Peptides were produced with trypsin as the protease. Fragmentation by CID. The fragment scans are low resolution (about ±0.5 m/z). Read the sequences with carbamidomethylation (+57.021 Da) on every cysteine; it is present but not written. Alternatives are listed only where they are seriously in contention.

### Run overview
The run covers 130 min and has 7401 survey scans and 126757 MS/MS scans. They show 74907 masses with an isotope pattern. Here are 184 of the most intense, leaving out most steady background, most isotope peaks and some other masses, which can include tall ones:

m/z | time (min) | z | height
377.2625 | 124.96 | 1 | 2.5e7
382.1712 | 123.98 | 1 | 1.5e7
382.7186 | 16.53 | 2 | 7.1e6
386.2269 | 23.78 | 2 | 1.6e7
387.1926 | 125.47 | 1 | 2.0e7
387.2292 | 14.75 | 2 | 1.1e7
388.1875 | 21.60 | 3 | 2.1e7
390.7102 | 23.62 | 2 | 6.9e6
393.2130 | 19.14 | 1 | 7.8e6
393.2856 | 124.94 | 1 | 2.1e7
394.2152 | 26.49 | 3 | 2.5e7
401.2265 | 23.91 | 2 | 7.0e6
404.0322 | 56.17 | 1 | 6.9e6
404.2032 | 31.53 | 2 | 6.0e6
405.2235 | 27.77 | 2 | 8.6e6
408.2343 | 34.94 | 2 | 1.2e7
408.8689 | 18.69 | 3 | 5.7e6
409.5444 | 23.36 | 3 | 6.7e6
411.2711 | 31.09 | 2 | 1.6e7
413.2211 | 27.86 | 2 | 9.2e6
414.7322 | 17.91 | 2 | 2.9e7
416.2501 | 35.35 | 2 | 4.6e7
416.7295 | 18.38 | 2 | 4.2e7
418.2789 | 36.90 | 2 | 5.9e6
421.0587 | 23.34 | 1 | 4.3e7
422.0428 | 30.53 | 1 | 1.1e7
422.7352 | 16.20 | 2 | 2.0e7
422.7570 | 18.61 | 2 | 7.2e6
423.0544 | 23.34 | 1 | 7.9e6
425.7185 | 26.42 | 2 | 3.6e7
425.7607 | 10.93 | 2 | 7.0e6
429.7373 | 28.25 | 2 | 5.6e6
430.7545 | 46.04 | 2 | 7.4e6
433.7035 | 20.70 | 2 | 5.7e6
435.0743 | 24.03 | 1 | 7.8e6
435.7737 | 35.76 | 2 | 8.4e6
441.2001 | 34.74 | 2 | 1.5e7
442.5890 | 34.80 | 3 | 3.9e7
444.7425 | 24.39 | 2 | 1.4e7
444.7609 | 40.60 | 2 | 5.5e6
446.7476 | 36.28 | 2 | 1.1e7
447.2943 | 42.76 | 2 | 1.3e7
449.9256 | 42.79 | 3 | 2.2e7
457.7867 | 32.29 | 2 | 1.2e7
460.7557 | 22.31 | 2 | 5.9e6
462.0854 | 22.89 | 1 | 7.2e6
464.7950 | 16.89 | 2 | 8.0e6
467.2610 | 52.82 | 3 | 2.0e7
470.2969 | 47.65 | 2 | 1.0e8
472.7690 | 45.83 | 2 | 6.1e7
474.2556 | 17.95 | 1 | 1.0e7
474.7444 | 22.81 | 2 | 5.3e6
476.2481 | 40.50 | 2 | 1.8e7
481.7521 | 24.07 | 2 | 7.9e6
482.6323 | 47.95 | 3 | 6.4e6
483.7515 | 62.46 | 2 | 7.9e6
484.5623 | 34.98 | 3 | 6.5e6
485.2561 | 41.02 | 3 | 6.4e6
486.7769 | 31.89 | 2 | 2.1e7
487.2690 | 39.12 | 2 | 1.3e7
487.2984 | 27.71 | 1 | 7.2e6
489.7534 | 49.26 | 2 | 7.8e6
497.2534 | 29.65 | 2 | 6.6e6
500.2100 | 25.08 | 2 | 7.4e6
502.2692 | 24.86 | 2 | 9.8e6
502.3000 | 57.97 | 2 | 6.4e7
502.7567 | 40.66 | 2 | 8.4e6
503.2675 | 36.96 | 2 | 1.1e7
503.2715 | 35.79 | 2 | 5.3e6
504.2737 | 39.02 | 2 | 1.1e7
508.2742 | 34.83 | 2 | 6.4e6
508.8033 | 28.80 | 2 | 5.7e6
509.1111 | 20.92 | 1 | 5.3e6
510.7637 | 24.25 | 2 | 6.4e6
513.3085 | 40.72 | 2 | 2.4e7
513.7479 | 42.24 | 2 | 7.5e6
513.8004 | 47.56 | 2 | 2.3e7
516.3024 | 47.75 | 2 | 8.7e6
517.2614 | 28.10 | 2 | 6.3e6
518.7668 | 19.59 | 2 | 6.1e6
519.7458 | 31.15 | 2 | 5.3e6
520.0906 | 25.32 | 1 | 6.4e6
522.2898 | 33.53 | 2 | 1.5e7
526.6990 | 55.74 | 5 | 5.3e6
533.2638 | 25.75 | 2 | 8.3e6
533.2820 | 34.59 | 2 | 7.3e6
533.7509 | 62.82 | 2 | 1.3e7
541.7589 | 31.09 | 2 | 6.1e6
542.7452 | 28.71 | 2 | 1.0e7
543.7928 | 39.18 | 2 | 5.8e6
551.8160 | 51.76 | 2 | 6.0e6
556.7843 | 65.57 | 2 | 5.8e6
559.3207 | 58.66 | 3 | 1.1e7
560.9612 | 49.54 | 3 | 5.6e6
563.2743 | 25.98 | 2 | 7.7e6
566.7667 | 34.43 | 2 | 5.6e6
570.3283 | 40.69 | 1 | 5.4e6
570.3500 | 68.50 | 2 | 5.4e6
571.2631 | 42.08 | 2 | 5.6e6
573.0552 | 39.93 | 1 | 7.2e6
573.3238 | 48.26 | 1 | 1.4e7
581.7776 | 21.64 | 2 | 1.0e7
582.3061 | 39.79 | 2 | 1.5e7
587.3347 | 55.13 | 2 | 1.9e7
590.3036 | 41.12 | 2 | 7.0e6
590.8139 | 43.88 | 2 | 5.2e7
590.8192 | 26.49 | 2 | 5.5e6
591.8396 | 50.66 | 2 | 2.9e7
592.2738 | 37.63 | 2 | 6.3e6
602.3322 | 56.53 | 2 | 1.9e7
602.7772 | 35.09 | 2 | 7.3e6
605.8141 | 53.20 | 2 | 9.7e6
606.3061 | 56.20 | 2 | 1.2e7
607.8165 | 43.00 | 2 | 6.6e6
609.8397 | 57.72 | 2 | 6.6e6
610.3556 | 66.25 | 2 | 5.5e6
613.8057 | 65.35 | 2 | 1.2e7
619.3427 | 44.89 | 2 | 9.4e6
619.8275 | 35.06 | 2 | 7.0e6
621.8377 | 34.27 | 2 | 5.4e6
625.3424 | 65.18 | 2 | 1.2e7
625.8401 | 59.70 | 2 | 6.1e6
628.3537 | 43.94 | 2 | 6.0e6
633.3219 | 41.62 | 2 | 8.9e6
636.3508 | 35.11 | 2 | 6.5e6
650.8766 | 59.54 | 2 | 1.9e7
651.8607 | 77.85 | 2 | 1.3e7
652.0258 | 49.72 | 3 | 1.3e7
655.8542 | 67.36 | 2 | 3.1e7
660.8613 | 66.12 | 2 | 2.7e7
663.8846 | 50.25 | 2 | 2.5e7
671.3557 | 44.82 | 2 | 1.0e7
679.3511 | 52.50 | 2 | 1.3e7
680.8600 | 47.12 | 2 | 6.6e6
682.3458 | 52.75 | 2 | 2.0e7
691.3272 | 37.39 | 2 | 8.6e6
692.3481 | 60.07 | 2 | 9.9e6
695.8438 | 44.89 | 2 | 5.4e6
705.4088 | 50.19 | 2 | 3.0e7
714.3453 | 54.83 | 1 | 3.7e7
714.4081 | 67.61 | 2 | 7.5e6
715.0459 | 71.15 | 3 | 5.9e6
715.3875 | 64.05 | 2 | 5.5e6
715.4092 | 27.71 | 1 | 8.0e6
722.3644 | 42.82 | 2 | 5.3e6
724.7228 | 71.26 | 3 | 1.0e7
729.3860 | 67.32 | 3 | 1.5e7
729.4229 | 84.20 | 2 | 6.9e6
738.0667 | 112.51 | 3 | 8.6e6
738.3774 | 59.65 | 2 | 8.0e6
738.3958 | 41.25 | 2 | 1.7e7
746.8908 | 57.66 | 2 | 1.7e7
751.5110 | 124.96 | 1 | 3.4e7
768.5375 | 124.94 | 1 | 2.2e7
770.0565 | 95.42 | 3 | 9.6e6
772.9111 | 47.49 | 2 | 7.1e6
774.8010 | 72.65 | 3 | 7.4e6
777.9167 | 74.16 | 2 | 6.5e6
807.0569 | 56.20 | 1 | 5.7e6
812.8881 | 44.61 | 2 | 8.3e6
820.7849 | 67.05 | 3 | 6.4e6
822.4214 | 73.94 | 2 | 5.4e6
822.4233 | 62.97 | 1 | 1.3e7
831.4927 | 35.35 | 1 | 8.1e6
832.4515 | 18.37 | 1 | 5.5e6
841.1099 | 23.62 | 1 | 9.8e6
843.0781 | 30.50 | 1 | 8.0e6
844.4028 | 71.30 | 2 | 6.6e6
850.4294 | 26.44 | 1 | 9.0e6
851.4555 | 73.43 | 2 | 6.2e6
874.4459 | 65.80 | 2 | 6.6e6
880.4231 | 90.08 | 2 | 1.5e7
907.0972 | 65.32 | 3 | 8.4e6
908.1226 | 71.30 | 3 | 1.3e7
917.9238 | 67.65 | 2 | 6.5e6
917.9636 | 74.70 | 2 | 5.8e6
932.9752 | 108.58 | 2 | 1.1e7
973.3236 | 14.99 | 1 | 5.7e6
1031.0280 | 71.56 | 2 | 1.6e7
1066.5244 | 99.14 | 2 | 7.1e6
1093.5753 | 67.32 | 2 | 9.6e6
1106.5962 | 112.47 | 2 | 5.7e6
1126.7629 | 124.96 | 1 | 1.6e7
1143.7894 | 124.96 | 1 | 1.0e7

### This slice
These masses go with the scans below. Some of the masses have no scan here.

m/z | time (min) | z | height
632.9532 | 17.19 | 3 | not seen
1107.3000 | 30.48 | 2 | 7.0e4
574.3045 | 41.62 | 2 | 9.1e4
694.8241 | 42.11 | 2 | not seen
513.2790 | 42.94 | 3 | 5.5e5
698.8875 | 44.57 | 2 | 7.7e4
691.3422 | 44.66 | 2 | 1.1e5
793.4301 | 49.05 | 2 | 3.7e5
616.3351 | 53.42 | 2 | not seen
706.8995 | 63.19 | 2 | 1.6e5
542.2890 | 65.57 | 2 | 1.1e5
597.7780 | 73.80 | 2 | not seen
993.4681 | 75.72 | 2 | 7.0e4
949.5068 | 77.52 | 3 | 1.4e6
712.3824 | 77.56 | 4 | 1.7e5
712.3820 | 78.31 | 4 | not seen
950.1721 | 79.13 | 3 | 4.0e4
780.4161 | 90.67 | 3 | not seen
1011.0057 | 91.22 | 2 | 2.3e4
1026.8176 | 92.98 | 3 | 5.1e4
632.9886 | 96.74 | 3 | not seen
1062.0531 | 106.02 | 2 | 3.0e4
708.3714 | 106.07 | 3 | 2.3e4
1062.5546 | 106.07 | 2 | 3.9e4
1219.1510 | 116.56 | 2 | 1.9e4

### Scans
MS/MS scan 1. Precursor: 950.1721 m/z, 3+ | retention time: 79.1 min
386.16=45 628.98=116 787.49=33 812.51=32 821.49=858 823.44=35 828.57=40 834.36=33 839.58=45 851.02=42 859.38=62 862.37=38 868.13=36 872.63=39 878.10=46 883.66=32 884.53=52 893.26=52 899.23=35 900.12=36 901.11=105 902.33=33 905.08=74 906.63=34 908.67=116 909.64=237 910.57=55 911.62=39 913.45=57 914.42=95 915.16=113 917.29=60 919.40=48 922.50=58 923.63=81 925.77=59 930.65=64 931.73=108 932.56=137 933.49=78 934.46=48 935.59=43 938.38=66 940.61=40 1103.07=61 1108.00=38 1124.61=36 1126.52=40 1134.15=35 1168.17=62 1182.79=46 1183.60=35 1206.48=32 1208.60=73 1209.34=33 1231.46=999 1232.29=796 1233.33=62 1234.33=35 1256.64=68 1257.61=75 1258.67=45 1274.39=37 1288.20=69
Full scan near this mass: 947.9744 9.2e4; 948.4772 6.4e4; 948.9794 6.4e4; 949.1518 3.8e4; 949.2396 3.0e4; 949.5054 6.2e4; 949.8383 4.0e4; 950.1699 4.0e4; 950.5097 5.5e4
Peptide matches:
1. SN(deam)ALPPPDFALPGVTIPPPLADHVEPGK via the M+1 peak 0.30
Matched peaks: y12++ (628.98) | y24+++ (821.49) | y8-H2O (834.36) | y27-H2O+++ or y27-NH3+++ (915.16) | b9-H2O (922.50) | b11 (1124.61) | y22++ (1134.15) | y23++ (1182.79) | y24++ (1231.46) | y12 (1256.64) | b25++ (1274.39)

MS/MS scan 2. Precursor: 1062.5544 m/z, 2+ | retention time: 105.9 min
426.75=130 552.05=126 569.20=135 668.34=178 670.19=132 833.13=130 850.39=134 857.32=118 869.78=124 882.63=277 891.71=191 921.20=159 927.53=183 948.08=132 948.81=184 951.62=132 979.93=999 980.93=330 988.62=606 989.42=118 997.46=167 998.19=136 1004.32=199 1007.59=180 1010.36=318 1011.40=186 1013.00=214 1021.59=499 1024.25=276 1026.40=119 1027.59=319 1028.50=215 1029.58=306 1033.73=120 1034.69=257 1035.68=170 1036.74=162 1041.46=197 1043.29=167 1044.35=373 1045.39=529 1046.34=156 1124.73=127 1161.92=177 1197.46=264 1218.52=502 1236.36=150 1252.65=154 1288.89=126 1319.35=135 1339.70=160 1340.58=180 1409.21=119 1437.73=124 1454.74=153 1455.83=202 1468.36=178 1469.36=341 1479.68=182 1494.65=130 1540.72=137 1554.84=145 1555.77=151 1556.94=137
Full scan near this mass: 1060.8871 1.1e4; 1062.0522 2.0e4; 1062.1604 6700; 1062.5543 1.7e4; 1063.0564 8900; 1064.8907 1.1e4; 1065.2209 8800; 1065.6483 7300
Peptide matches:
1. DLLQLSNSELQDVVQFFK via the M+1 peak 0.90
Matched peaks: y4 (569.20) | y5 (668.34) | y7 (882.63) | y15++ (891.71) | y16++ (948.08) | y8 (1010.36) | y8 isotope (1011.40) | y10 (1252.65) | y11 or b12-NH3 (1339.70) | b13-H2O (1437.73) | b13 (1455.83) | y13 (1540.72) | b14 (1554.84) | b14 isotope (1555.77)

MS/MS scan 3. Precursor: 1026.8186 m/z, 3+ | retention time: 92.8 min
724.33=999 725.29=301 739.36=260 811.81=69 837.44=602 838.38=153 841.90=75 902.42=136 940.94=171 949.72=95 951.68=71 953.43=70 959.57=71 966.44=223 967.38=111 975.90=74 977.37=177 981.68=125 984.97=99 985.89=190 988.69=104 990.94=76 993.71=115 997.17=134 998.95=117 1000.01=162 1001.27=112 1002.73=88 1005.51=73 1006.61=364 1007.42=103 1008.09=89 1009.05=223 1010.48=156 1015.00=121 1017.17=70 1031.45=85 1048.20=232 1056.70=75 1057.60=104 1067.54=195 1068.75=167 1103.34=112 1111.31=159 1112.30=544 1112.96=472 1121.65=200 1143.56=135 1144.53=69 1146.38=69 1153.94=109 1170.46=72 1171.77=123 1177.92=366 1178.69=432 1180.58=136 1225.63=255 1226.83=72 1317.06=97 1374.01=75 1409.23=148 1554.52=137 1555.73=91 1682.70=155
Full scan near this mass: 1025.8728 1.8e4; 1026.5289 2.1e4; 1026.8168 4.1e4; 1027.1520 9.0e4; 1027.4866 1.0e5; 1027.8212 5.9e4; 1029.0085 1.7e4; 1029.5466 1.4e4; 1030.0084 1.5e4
Peptide matches:
1. ALAGDPDVYECTYVQSELTELPFFASR 0.90
Matched peaks: y6 (724.33) | y6 isotope (725.29) | b8 (739.36) | y7 (837.44) | y7 isotope (838.38) | b15++ (841.90) | b9 (902.42) | b17-H2O++ (940.94) | y8 (966.44) | y8 isotope (967.38) | b18++ (1006.61) | b10 (1031.45) | y9 (1067.54) | b20-H2O++ (1112.96) | b20++ (1121.65) | y19++ (1170.46) | b21++ (1177.92) | y10 (1180.58) | y22-H2O++ (1317.06) | b25++ (1409.23) | b14 (1554.52) | b15 (1682.70)

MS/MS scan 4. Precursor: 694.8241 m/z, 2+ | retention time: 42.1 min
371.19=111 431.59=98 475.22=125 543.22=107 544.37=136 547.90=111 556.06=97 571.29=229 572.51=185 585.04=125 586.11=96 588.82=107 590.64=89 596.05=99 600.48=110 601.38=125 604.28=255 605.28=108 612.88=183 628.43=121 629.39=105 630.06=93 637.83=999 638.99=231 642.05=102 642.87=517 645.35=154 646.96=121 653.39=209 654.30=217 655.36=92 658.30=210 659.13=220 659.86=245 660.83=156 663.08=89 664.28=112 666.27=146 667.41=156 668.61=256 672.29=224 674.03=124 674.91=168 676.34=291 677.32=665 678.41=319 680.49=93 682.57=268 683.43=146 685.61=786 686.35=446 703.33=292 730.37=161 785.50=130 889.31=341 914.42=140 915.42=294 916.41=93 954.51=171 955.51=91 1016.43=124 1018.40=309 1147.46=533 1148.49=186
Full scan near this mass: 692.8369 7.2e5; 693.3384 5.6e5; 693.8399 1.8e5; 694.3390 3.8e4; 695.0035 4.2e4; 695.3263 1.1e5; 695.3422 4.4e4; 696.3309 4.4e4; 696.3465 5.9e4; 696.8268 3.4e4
Peptide matches:
1. LQEEWVENADR 0.99
Matched peaks: b3 (371.19) | y4 (475.22) | y5 (604.28) | y5 isotope (605.28) | parent-H2O++ (685.61) | y6 (703.33) | y7 (889.31) | b7 (914.42) | y8 (1018.40) | y9 (1147.46) | y9 isotope (1148.49)

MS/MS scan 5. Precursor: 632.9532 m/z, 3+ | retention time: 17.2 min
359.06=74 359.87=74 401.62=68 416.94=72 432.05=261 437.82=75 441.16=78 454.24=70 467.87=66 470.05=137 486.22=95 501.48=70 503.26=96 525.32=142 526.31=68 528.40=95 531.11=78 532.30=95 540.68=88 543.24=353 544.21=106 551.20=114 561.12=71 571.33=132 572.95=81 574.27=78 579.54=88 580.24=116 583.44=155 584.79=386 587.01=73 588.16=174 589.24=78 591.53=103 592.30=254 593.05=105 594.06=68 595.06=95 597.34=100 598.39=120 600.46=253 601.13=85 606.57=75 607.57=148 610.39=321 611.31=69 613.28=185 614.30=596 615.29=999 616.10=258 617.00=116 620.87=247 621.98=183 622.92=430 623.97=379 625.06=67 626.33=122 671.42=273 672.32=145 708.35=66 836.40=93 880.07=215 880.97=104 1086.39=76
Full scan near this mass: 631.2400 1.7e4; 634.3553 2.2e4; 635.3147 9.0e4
Peptide matches:
1. HSAGQGTPVNMNSSSEHR via the M+1 peak 0.99
Matched peaks: y3 (441.16) | y4 or y15-H2O+++ (528.40) | y9++ (531.11) | b11++ (540.68) | y5 (615.29) | y5 isotope (616.10) | y16++ (836.40) | y17++ (880.07)

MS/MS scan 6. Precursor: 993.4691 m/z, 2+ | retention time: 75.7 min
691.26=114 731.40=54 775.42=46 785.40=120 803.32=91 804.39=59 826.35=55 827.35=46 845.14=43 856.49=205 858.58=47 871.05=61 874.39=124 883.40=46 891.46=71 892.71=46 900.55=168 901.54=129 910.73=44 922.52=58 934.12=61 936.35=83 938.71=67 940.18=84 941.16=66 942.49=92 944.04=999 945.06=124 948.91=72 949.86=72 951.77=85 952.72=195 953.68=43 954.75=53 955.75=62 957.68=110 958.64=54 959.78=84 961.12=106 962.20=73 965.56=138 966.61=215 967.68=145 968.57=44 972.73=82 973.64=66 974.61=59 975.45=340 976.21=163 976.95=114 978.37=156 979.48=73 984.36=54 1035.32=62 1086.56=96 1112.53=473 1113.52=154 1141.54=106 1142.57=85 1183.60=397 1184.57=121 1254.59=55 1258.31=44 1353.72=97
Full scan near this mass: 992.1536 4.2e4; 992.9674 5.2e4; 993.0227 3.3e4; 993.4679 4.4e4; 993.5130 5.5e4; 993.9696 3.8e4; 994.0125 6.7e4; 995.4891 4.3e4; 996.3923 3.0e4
Peptide matches:
1. EDMLNQLYSSISGQSNAK via the M+1 peak 0.85
Matched peaks: y7 (691.26) | b6 (731.40) | b7-H2O (826.35) | y16++ (871.05) | y9-NH3 (874.39) | y9 (891.46) | y10 (978.37) | y11 (1141.54) | y11 isotope (1142.57) | y12 (1254.59)

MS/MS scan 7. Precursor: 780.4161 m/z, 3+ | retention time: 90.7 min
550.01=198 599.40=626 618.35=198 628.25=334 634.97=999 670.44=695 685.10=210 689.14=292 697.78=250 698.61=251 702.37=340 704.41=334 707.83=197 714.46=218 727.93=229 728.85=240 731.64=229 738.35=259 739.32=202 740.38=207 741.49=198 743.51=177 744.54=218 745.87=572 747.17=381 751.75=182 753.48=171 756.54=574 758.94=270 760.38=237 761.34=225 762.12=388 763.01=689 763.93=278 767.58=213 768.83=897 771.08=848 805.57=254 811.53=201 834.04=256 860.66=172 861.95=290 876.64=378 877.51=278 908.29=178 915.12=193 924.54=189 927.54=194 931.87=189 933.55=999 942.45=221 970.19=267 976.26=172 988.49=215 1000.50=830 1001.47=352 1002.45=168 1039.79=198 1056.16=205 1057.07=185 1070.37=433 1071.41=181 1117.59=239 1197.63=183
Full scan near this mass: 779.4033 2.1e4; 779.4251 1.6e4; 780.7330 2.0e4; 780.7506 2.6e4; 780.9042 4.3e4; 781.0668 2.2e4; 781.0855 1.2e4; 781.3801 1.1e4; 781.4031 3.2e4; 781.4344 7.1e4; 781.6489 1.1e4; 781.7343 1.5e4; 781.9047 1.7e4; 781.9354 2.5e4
Peptide matches:
1. WTVQQAAELAVAAPTIAASLDGR 0.90
Matched peaks: b11++ (599.40) | y6 (618.35) | b12++ (634.97) | b13++ (670.44) | b6 (714.46) | y10 (1000.50) | y10 isotope (1001.47) | b11 (1197.63)

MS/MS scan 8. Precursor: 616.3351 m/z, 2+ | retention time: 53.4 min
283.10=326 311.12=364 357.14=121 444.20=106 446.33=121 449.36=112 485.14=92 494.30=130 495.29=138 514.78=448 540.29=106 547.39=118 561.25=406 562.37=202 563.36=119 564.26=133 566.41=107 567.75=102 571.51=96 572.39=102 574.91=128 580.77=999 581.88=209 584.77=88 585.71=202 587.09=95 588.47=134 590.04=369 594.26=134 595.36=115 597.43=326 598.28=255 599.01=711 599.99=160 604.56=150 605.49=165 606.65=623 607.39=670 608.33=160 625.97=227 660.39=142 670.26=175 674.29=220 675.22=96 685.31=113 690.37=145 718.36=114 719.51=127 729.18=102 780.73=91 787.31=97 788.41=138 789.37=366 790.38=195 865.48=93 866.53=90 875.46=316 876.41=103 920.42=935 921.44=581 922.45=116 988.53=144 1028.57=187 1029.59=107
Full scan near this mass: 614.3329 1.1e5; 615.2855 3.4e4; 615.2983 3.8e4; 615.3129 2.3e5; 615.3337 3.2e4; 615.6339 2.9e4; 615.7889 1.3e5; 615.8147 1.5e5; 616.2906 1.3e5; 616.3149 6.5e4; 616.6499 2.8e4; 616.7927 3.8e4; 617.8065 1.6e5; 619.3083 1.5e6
Peptide matches:
1. NELSGALTGLTR 0.65
Matched peaks: b3 (357.14) | b4 (444.20) | y4 (446.33) | y5 (547.39) | b6 (572.39) | parent-H2O++ (607.39) | y6 (660.39) | b7 (685.31) | y8 (788.41) | y9 (875.46) | y9 isotope (876.41) | y10 (988.53)

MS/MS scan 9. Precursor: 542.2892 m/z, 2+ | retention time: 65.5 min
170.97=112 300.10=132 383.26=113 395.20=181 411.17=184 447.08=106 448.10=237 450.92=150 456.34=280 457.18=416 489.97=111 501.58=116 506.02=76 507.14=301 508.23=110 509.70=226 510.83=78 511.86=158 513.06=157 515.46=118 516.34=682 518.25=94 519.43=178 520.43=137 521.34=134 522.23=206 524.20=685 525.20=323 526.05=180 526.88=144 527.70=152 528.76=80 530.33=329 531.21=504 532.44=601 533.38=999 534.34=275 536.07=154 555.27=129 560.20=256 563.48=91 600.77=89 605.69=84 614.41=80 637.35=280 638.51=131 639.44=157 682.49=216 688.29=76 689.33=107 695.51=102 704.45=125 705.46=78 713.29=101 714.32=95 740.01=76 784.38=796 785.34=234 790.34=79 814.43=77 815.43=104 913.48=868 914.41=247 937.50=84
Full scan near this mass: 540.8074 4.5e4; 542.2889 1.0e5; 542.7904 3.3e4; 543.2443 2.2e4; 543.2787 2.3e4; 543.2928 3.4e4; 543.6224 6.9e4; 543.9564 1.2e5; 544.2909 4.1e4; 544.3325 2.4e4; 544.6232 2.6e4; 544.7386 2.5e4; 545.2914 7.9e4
Peptide matches:
1. GIEFLETFK 0.99
Matched peaks: b2 (170.97) | b3 (300.10) | y3 (395.20) | y7++ (457.18) | y4 (524.20) | y4 isotope (525.20) | parent-H2O++ (533.38) | b5 (560.20) | y5 (637.35) | y5 isotope (638.51) | b6 (689.33) | y6 (784.38) | y6 isotope (785.34) | b7 (790.34) | y7 (913.48) | y7 isotope (914.41) | b8 (937.50)

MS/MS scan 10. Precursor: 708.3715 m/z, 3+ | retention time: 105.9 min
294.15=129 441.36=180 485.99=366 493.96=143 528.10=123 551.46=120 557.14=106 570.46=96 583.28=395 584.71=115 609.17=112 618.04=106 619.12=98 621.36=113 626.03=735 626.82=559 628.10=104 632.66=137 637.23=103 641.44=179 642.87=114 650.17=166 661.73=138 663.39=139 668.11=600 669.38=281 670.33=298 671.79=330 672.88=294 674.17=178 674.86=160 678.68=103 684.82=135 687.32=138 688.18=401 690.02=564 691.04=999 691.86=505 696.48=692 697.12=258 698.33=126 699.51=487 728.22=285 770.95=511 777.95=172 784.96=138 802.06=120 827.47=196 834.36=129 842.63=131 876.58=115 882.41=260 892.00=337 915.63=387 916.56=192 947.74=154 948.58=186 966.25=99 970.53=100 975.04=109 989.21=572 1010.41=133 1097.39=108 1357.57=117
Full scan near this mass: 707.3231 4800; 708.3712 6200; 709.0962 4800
Peptide matches:
1. DLLQLSNSELQDVVQFFK 0.99
Matched peaks: y2 (294.15) | y3 (441.36) | b10++ (557.14) | b5 (583.28) | b11++ (621.36) | y5 (668.11) | b6 or y11++ (670.33) | b12++ (678.68) | b13++ (728.22) | y13++ (770.95) | b14++ (777.95) | y14++ (827.47) | y7 (882.41) | b16++ (915.63) | b17++ (989.21) | y8 (1010.41)

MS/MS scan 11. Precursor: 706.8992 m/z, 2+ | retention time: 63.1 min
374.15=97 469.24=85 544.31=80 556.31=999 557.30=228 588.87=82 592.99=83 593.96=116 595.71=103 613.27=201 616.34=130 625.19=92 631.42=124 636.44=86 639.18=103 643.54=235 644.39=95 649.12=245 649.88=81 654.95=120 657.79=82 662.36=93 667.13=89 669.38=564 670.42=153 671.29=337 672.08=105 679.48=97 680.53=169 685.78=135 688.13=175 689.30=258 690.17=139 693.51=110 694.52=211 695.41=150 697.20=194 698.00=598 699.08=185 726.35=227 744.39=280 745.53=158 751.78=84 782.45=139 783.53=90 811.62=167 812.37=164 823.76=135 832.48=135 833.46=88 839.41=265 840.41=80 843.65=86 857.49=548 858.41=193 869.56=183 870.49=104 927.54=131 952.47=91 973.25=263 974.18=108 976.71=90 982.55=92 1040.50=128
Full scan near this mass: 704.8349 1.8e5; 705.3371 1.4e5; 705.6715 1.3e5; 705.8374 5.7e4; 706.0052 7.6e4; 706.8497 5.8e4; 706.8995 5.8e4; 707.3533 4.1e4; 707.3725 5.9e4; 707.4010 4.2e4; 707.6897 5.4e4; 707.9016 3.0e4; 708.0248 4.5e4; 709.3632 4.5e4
Peptide matches:
1. VMAEISLLPANVR 0.98
Matched peaks: b5 (544.31) | y5 (556.31) | y5 isotope (557.30) | b6-H2O (613.27) | y6 (669.38) | y6 isotope (670.42) | parent-H2O++ (698.00) | b7-H2O (726.35) | b7 (744.39) | b7 isotope (745.53) | y7 (782.45) | y7 isotope (783.53) | b8 (857.49) | b8 isotope (858.41) | y8 (869.56) | y8 isotope (870.49) | y9 (982.55)

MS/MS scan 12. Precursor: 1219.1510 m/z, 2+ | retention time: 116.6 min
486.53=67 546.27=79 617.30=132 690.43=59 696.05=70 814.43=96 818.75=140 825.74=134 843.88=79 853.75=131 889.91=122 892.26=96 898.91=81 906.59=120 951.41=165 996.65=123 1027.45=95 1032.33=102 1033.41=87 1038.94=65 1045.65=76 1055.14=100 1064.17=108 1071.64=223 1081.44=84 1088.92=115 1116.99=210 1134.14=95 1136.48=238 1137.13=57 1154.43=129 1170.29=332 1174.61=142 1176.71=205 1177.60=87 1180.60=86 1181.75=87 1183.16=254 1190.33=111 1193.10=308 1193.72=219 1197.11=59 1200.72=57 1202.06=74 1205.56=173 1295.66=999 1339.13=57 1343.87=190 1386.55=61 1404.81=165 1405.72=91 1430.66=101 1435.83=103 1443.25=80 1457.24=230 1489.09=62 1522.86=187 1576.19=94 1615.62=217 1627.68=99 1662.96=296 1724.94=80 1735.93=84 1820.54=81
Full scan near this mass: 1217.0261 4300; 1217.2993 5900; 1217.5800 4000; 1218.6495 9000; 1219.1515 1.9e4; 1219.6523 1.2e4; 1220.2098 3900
Peptide matches:
1. AFGDLISASGITEEMIDSLILLK via the M+1 peak 0.90
Matched peaks: y4 (486.53) | b6 (617.30) | y9 (1045.65) | y20++ (1081.44) | y10 (1174.61) | y22++ (1183.16) | y12 (1404.81) | y12 isotope (1405.72) | b15 (1522.86)

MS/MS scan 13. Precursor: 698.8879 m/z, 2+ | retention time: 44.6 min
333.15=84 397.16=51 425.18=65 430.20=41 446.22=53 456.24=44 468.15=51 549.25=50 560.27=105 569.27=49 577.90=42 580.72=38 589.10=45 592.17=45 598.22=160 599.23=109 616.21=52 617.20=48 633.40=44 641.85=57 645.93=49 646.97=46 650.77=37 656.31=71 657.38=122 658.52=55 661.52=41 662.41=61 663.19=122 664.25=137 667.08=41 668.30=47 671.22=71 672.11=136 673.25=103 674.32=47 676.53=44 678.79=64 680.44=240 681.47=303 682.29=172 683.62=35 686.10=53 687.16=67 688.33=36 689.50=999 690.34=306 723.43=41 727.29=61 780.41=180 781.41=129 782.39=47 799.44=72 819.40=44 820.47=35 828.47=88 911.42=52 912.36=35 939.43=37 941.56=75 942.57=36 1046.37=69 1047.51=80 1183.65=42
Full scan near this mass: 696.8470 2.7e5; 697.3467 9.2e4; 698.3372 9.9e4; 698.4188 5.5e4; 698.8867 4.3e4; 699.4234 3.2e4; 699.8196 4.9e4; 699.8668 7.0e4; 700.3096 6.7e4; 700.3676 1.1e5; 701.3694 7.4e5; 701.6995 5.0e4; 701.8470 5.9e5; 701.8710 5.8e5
Peptide matches:
1. NVEIITEPAPVSK 0.99
Matched peaks: y3 (333.15) | y4 (430.20) | b4 (456.24) | b5 (569.27) | y6 (598.22) | y12++ (641.85) | parent-H2O++ (689.50) | b7 (799.44) | y8 (828.47) | y9 (941.56) | y9 isotope (942.57) | b10-NH3 (1047.51) | y11 (1183.65)

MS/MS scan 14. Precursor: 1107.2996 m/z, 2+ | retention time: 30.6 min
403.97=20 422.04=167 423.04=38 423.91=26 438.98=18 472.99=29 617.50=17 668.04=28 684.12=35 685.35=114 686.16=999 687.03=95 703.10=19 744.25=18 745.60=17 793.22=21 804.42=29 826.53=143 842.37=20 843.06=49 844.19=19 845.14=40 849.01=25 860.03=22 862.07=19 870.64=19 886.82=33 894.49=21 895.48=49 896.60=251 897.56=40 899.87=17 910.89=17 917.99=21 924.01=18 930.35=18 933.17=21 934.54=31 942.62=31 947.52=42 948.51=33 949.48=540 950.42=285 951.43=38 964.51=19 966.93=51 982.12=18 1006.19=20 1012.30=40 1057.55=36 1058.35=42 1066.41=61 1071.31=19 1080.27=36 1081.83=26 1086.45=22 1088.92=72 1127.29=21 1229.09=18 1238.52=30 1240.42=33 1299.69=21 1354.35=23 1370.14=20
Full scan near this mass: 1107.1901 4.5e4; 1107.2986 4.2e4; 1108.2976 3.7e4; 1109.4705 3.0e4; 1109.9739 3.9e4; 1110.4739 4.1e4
Peptide matches: no reliable match

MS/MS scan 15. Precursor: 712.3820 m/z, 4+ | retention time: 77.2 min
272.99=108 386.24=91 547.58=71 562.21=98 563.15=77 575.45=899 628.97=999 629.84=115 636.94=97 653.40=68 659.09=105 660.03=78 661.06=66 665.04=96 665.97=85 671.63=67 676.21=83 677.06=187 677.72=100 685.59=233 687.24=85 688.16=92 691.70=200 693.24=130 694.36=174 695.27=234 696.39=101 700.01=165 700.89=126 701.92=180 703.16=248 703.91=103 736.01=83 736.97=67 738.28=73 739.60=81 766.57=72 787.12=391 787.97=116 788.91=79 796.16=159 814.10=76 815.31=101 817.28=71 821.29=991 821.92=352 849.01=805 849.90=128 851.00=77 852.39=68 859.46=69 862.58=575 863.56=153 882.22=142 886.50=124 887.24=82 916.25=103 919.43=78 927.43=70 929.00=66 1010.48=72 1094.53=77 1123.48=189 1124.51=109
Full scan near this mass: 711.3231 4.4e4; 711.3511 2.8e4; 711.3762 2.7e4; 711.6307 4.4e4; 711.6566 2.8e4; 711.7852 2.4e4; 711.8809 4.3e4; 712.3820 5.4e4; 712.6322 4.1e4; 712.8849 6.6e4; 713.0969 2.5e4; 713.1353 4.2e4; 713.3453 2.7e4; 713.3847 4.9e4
Peptide matches:
1. SNALPPPDFALPGVTIPPPLADHVEPGK 0.99
Matched peaks: b3 (272.99) | b4 (386.24) | b6-H2O or b11++ (562.21) | y17+++ (575.45) | y12++ (628.97) | y19+++ (636.94) | y13++ (685.59) | y14++ (736.01) | b15++ (739.60) | b16-H2O++ (787.12) | b16++ (796.16) | y16++ (814.10) | y24+++ (821.29) | y8 (852.39) | y17++ (862.58) | b10 (1010.48) | b11 (1123.48) | b11 isotope (1124.51)

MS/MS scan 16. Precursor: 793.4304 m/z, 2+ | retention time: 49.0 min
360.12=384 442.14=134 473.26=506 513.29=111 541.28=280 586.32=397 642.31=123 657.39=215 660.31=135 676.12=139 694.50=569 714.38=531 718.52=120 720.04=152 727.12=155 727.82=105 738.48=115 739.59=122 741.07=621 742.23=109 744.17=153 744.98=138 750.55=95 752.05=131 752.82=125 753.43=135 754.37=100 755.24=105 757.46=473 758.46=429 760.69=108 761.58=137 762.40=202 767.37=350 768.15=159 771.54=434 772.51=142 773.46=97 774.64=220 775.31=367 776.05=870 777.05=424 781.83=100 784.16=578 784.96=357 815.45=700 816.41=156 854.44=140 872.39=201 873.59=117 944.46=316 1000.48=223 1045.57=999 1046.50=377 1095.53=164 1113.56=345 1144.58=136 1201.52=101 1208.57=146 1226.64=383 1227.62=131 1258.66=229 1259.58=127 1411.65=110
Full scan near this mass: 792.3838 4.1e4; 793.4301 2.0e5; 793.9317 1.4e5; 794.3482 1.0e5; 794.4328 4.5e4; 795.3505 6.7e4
Peptide matches:
1. VVEGGVTETGALLGQR 0.99
Matched peaks: y3 (360.12) | b5 (442.14) | y4 (473.26) | a6 (513.29) | b6 (541.28) | y5 (586.32) | b7 (642.31) | y6 (657.39) | y14++ (694.50) | y7 (714.38) | y15++ (744.17) | b8-H2O (753.43) | parent-H2O++ (784.16) | y8 (815.45) | y8 isotope (816.41) | b9-H2O (854.44) | b9 (872.39) | b9 isotope (873.59) | y9 (944.46) | b11 (1000.48) | y10 (1045.57) | y10 isotope (1046.50) | b12-H2O (1095.53) | b12 (1113.56) | y11 (1144.58) | y12 (1201.52) | b13-H2O (1208.57) | b13 (1226.64) | b13 isotope (1227.62) | y13 (1258.66) | y13 isotope (1259.58) | b15 (1411.65)

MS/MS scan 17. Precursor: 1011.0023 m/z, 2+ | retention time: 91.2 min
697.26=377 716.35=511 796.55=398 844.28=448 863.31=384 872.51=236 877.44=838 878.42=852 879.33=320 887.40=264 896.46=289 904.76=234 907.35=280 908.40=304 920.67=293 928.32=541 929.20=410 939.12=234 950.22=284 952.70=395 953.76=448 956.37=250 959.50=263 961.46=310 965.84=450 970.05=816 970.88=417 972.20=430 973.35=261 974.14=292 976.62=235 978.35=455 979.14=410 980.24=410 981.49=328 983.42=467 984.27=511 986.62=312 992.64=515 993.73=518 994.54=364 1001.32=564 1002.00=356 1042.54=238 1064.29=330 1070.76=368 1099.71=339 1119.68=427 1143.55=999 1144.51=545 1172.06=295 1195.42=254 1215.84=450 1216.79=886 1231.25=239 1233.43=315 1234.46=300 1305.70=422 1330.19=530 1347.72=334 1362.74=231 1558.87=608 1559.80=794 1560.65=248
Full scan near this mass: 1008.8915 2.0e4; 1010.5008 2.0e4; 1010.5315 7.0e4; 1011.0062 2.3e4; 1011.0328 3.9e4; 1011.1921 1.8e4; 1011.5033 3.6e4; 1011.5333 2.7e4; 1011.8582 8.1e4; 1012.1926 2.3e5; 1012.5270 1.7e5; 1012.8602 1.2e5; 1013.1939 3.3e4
Peptide matches:
1. AADFGLVNYLLQGYYEGK 0.60
Matched peaks: y6 (716.35) | y7 (844.28) | parent-H2O++ (1002.00) | y9 (1070.76) | y10 (1233.43) | y10 isotope (1234.46) | b12 (1305.70) | y11 (1347.72) | b13 (1362.74) | y13 (1559.80) | y13 isotope (1560.65)

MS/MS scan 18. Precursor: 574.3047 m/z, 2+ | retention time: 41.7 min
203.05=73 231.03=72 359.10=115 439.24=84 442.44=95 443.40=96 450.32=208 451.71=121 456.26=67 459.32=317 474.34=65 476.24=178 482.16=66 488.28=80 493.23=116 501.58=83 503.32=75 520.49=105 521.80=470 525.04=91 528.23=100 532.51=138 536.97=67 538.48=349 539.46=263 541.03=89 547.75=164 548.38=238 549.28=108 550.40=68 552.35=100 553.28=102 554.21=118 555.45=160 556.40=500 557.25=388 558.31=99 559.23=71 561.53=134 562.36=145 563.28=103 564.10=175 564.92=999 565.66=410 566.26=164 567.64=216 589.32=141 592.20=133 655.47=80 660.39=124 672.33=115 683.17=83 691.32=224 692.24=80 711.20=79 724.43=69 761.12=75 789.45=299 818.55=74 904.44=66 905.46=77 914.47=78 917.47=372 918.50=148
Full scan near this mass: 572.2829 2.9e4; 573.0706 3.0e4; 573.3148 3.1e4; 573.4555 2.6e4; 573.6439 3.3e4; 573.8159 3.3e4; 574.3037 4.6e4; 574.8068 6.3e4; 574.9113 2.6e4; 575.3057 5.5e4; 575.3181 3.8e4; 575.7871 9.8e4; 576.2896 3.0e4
Peptide matches:
1. MVQEALELSK 0.99
Matched peaks: a2 (203.05) | b2 (231.03) | b3 (359.10) | y8++ (459.32) | y4 (476.24) | b4 (488.28) | parent-H2O++ (564.92) | y5 (589.32) | b6-NH3 (655.47) | y6 (660.39) | b6 (672.33) | y7 (789.45) | b8 (914.47) | y8 (917.47) | y8 isotope (918.50)

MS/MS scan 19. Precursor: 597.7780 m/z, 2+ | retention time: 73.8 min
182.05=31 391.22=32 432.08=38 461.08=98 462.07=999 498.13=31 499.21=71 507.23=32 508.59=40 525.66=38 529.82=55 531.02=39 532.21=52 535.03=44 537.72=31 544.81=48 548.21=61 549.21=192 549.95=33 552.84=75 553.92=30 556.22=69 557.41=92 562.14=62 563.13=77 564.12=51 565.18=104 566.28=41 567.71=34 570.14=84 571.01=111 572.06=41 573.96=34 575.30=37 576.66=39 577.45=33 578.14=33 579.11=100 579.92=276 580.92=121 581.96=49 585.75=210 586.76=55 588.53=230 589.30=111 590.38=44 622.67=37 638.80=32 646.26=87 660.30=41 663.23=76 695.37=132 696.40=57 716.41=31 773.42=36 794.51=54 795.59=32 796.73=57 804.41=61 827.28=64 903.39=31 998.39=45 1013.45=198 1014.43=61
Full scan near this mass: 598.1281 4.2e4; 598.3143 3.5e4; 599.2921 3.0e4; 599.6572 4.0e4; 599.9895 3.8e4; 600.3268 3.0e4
Peptide matches:
1. YGAVGTFMSVY 0.99
Matched peaks: y1 (182.05) | b4 (391.22) | y4 (499.21) | b6 (549.21) | parent-H2O++ (588.53) | y5 (646.26) | y7 (804.41) | b8 (827.28) | y8 (903.39) | b10 (1013.45) | b10 isotope (1014.43)

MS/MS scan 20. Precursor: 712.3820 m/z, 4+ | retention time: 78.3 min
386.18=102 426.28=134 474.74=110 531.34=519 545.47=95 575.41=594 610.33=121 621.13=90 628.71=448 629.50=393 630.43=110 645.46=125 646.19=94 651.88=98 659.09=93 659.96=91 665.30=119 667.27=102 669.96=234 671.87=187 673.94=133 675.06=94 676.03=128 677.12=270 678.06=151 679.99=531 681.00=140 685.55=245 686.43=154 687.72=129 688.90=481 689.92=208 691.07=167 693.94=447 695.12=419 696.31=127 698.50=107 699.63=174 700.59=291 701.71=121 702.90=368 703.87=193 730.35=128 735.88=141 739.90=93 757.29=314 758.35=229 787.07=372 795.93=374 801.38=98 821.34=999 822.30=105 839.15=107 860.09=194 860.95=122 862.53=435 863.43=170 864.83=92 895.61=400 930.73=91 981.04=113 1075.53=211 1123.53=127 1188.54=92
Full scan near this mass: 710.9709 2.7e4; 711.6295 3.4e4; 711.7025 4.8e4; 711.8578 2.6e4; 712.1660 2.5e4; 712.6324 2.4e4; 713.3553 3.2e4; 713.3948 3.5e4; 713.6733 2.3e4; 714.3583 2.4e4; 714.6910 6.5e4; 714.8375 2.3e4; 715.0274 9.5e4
The same precursor as scan 15. Recurring here: scan 15's b4, b11, b16++, y13++, y14++, y17++, y17+++ and y24+++.
Peptide matches:
1. SNALPPPDFALPGVTIPPPLADHVEPGK 0.90
Matched peaks: b4 (386.18) | y17+++ (575.41) | b14-H2O++ or y20-H2O+++ (679.99) | y13++ (685.55) | b14++ (688.90) | y14++ (735.88) | b16-H2O++ (787.07) | b16++ (795.93) | y24+++ (821.34) | y17++ (862.53) | b11 (1123.53)

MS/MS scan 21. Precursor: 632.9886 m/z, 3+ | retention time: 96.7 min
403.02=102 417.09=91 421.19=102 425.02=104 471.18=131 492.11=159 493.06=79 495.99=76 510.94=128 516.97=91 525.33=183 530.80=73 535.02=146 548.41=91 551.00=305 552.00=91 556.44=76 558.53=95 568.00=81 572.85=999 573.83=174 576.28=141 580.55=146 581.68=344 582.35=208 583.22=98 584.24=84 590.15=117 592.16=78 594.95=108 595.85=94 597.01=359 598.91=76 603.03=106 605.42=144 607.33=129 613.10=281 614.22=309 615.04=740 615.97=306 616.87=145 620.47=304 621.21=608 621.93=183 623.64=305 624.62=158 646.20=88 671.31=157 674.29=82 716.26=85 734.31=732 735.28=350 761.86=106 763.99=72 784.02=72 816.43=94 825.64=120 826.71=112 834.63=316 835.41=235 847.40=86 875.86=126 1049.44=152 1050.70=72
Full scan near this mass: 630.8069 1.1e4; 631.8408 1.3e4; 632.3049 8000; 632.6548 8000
Peptide matches:
1. IDLESLYQSLLEDTEK via the M+1 peak 0.99
Matched peaks: b4 (471.18) | y4 (492.11) | b9++ (525.33) | b10-H2O++ (572.85) | b10++ (581.68) | y5 (621.21) | b6 (671.31) | y6-H2O (716.26) | y6 (734.31) | y6 isotope (735.28) | y14++ (834.63) | y7 (847.40) | b15++ (875.86) | b9 (1049.44)

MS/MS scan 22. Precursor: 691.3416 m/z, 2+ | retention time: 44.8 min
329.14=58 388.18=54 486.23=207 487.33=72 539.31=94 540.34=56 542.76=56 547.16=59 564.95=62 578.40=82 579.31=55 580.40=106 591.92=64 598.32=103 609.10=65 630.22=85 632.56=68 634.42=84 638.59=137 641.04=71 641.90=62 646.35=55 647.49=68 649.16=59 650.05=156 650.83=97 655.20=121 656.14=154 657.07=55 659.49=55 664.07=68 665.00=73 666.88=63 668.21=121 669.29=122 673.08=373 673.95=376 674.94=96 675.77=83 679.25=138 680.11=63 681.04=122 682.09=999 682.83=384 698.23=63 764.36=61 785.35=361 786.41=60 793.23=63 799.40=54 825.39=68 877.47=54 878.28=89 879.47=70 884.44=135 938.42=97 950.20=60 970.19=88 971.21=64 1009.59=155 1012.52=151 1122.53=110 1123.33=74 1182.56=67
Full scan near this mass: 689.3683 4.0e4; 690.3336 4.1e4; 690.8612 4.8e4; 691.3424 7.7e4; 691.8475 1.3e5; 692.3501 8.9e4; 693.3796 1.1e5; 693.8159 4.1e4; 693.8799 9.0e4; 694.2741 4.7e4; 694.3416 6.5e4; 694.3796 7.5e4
Peptide matches:
1. CVIASSGFQGDIK 0.98
Matched peaks: parent-H2O++ (682.09) | y7 (764.36) | y9 (938.42) | y10 (1009.59) | y11 or b11 (1122.53)

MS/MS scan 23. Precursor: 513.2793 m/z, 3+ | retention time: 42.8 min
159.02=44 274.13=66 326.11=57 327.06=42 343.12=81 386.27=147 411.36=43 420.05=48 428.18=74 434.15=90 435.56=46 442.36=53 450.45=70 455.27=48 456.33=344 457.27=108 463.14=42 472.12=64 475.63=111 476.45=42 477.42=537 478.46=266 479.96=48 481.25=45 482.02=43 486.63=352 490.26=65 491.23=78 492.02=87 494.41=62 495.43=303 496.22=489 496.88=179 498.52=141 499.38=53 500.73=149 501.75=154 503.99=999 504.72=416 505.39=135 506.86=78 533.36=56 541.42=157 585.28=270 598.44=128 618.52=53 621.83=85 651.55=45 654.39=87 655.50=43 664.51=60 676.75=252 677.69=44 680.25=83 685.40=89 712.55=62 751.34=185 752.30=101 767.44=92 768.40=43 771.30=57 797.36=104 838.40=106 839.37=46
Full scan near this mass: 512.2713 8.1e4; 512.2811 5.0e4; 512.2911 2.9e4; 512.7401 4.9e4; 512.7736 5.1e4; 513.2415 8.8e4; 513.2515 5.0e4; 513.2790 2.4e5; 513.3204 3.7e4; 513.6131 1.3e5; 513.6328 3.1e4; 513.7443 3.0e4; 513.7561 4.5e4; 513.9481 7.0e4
Peptide matches:
1. RIPTGELWAGNPAR 0.90
Matched peaks: imm(W) (159.02) | y3 (343.12) | y7++ (386.27) | b8++ (477.42) | y5-H2O (496.22) | b9-H2O++ (503.99) | b10++ (541.42) | y6 (585.28) | b11++ (598.44) | b6 (654.39) | b6 isotope (655.50) | b7 (767.44) | b7 isotope (768.40) | y7 (771.30)

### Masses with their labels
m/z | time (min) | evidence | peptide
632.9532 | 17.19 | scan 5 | HSAGQGTPVNMNSSSEHR via the M+1 peak
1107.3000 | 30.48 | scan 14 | unlabelled
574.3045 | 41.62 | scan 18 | MVQEALELSK
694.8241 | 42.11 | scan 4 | LQEEWVENADR
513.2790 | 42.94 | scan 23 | RIPTGELWAGNPAR
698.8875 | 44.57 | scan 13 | NVEIITEPAPVSK
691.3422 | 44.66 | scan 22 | CVIASSGFQGDIK
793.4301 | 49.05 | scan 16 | VVEGGVTETGALLGQR
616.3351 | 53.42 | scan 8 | NELSGALTGLTR (uncertain)
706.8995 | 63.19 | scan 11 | VMAEISLLPANVR
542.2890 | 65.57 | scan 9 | GIEFLETFK
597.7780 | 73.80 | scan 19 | YGAVGTFMSVY
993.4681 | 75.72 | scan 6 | EDMLNQLYSSISGQSNAK via the M+1 peak
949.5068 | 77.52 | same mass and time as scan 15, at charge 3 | SNALPPPDFALPGVTIPPPLADHVEPGK
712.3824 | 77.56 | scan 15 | SNALPPPDFALPGVTIPPPLADHVEPGK
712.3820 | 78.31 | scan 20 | SNALPPPDFALPGVTIPPPLADHVEPGK
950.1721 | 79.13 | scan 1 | SN(deam)ALPPPDFALPGVTIPPPLADHVEPGK via the M+1 peak (only a guess)
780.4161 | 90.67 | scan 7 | WTVQQAAELAVAAPTIAASLDGR
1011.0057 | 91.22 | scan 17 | AADFGLVNYLLQGYYEGK (uncertain)
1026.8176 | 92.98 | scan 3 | ALAGDPDVYECTYVQSELTELPFFASR
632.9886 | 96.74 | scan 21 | IDLESLYQSLLEDTEK via the M+1 peak
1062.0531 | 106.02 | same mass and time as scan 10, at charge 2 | DLLQLSNSELQDVVQFFK
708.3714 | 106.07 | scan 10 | DLLQLSNSELQDVVQFFK
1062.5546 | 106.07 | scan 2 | DLLQLSNSELQDVVQFFK via the M+1 peak
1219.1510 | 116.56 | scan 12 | AFGDLISASGITEEMIDSLILLK via the M+1 peak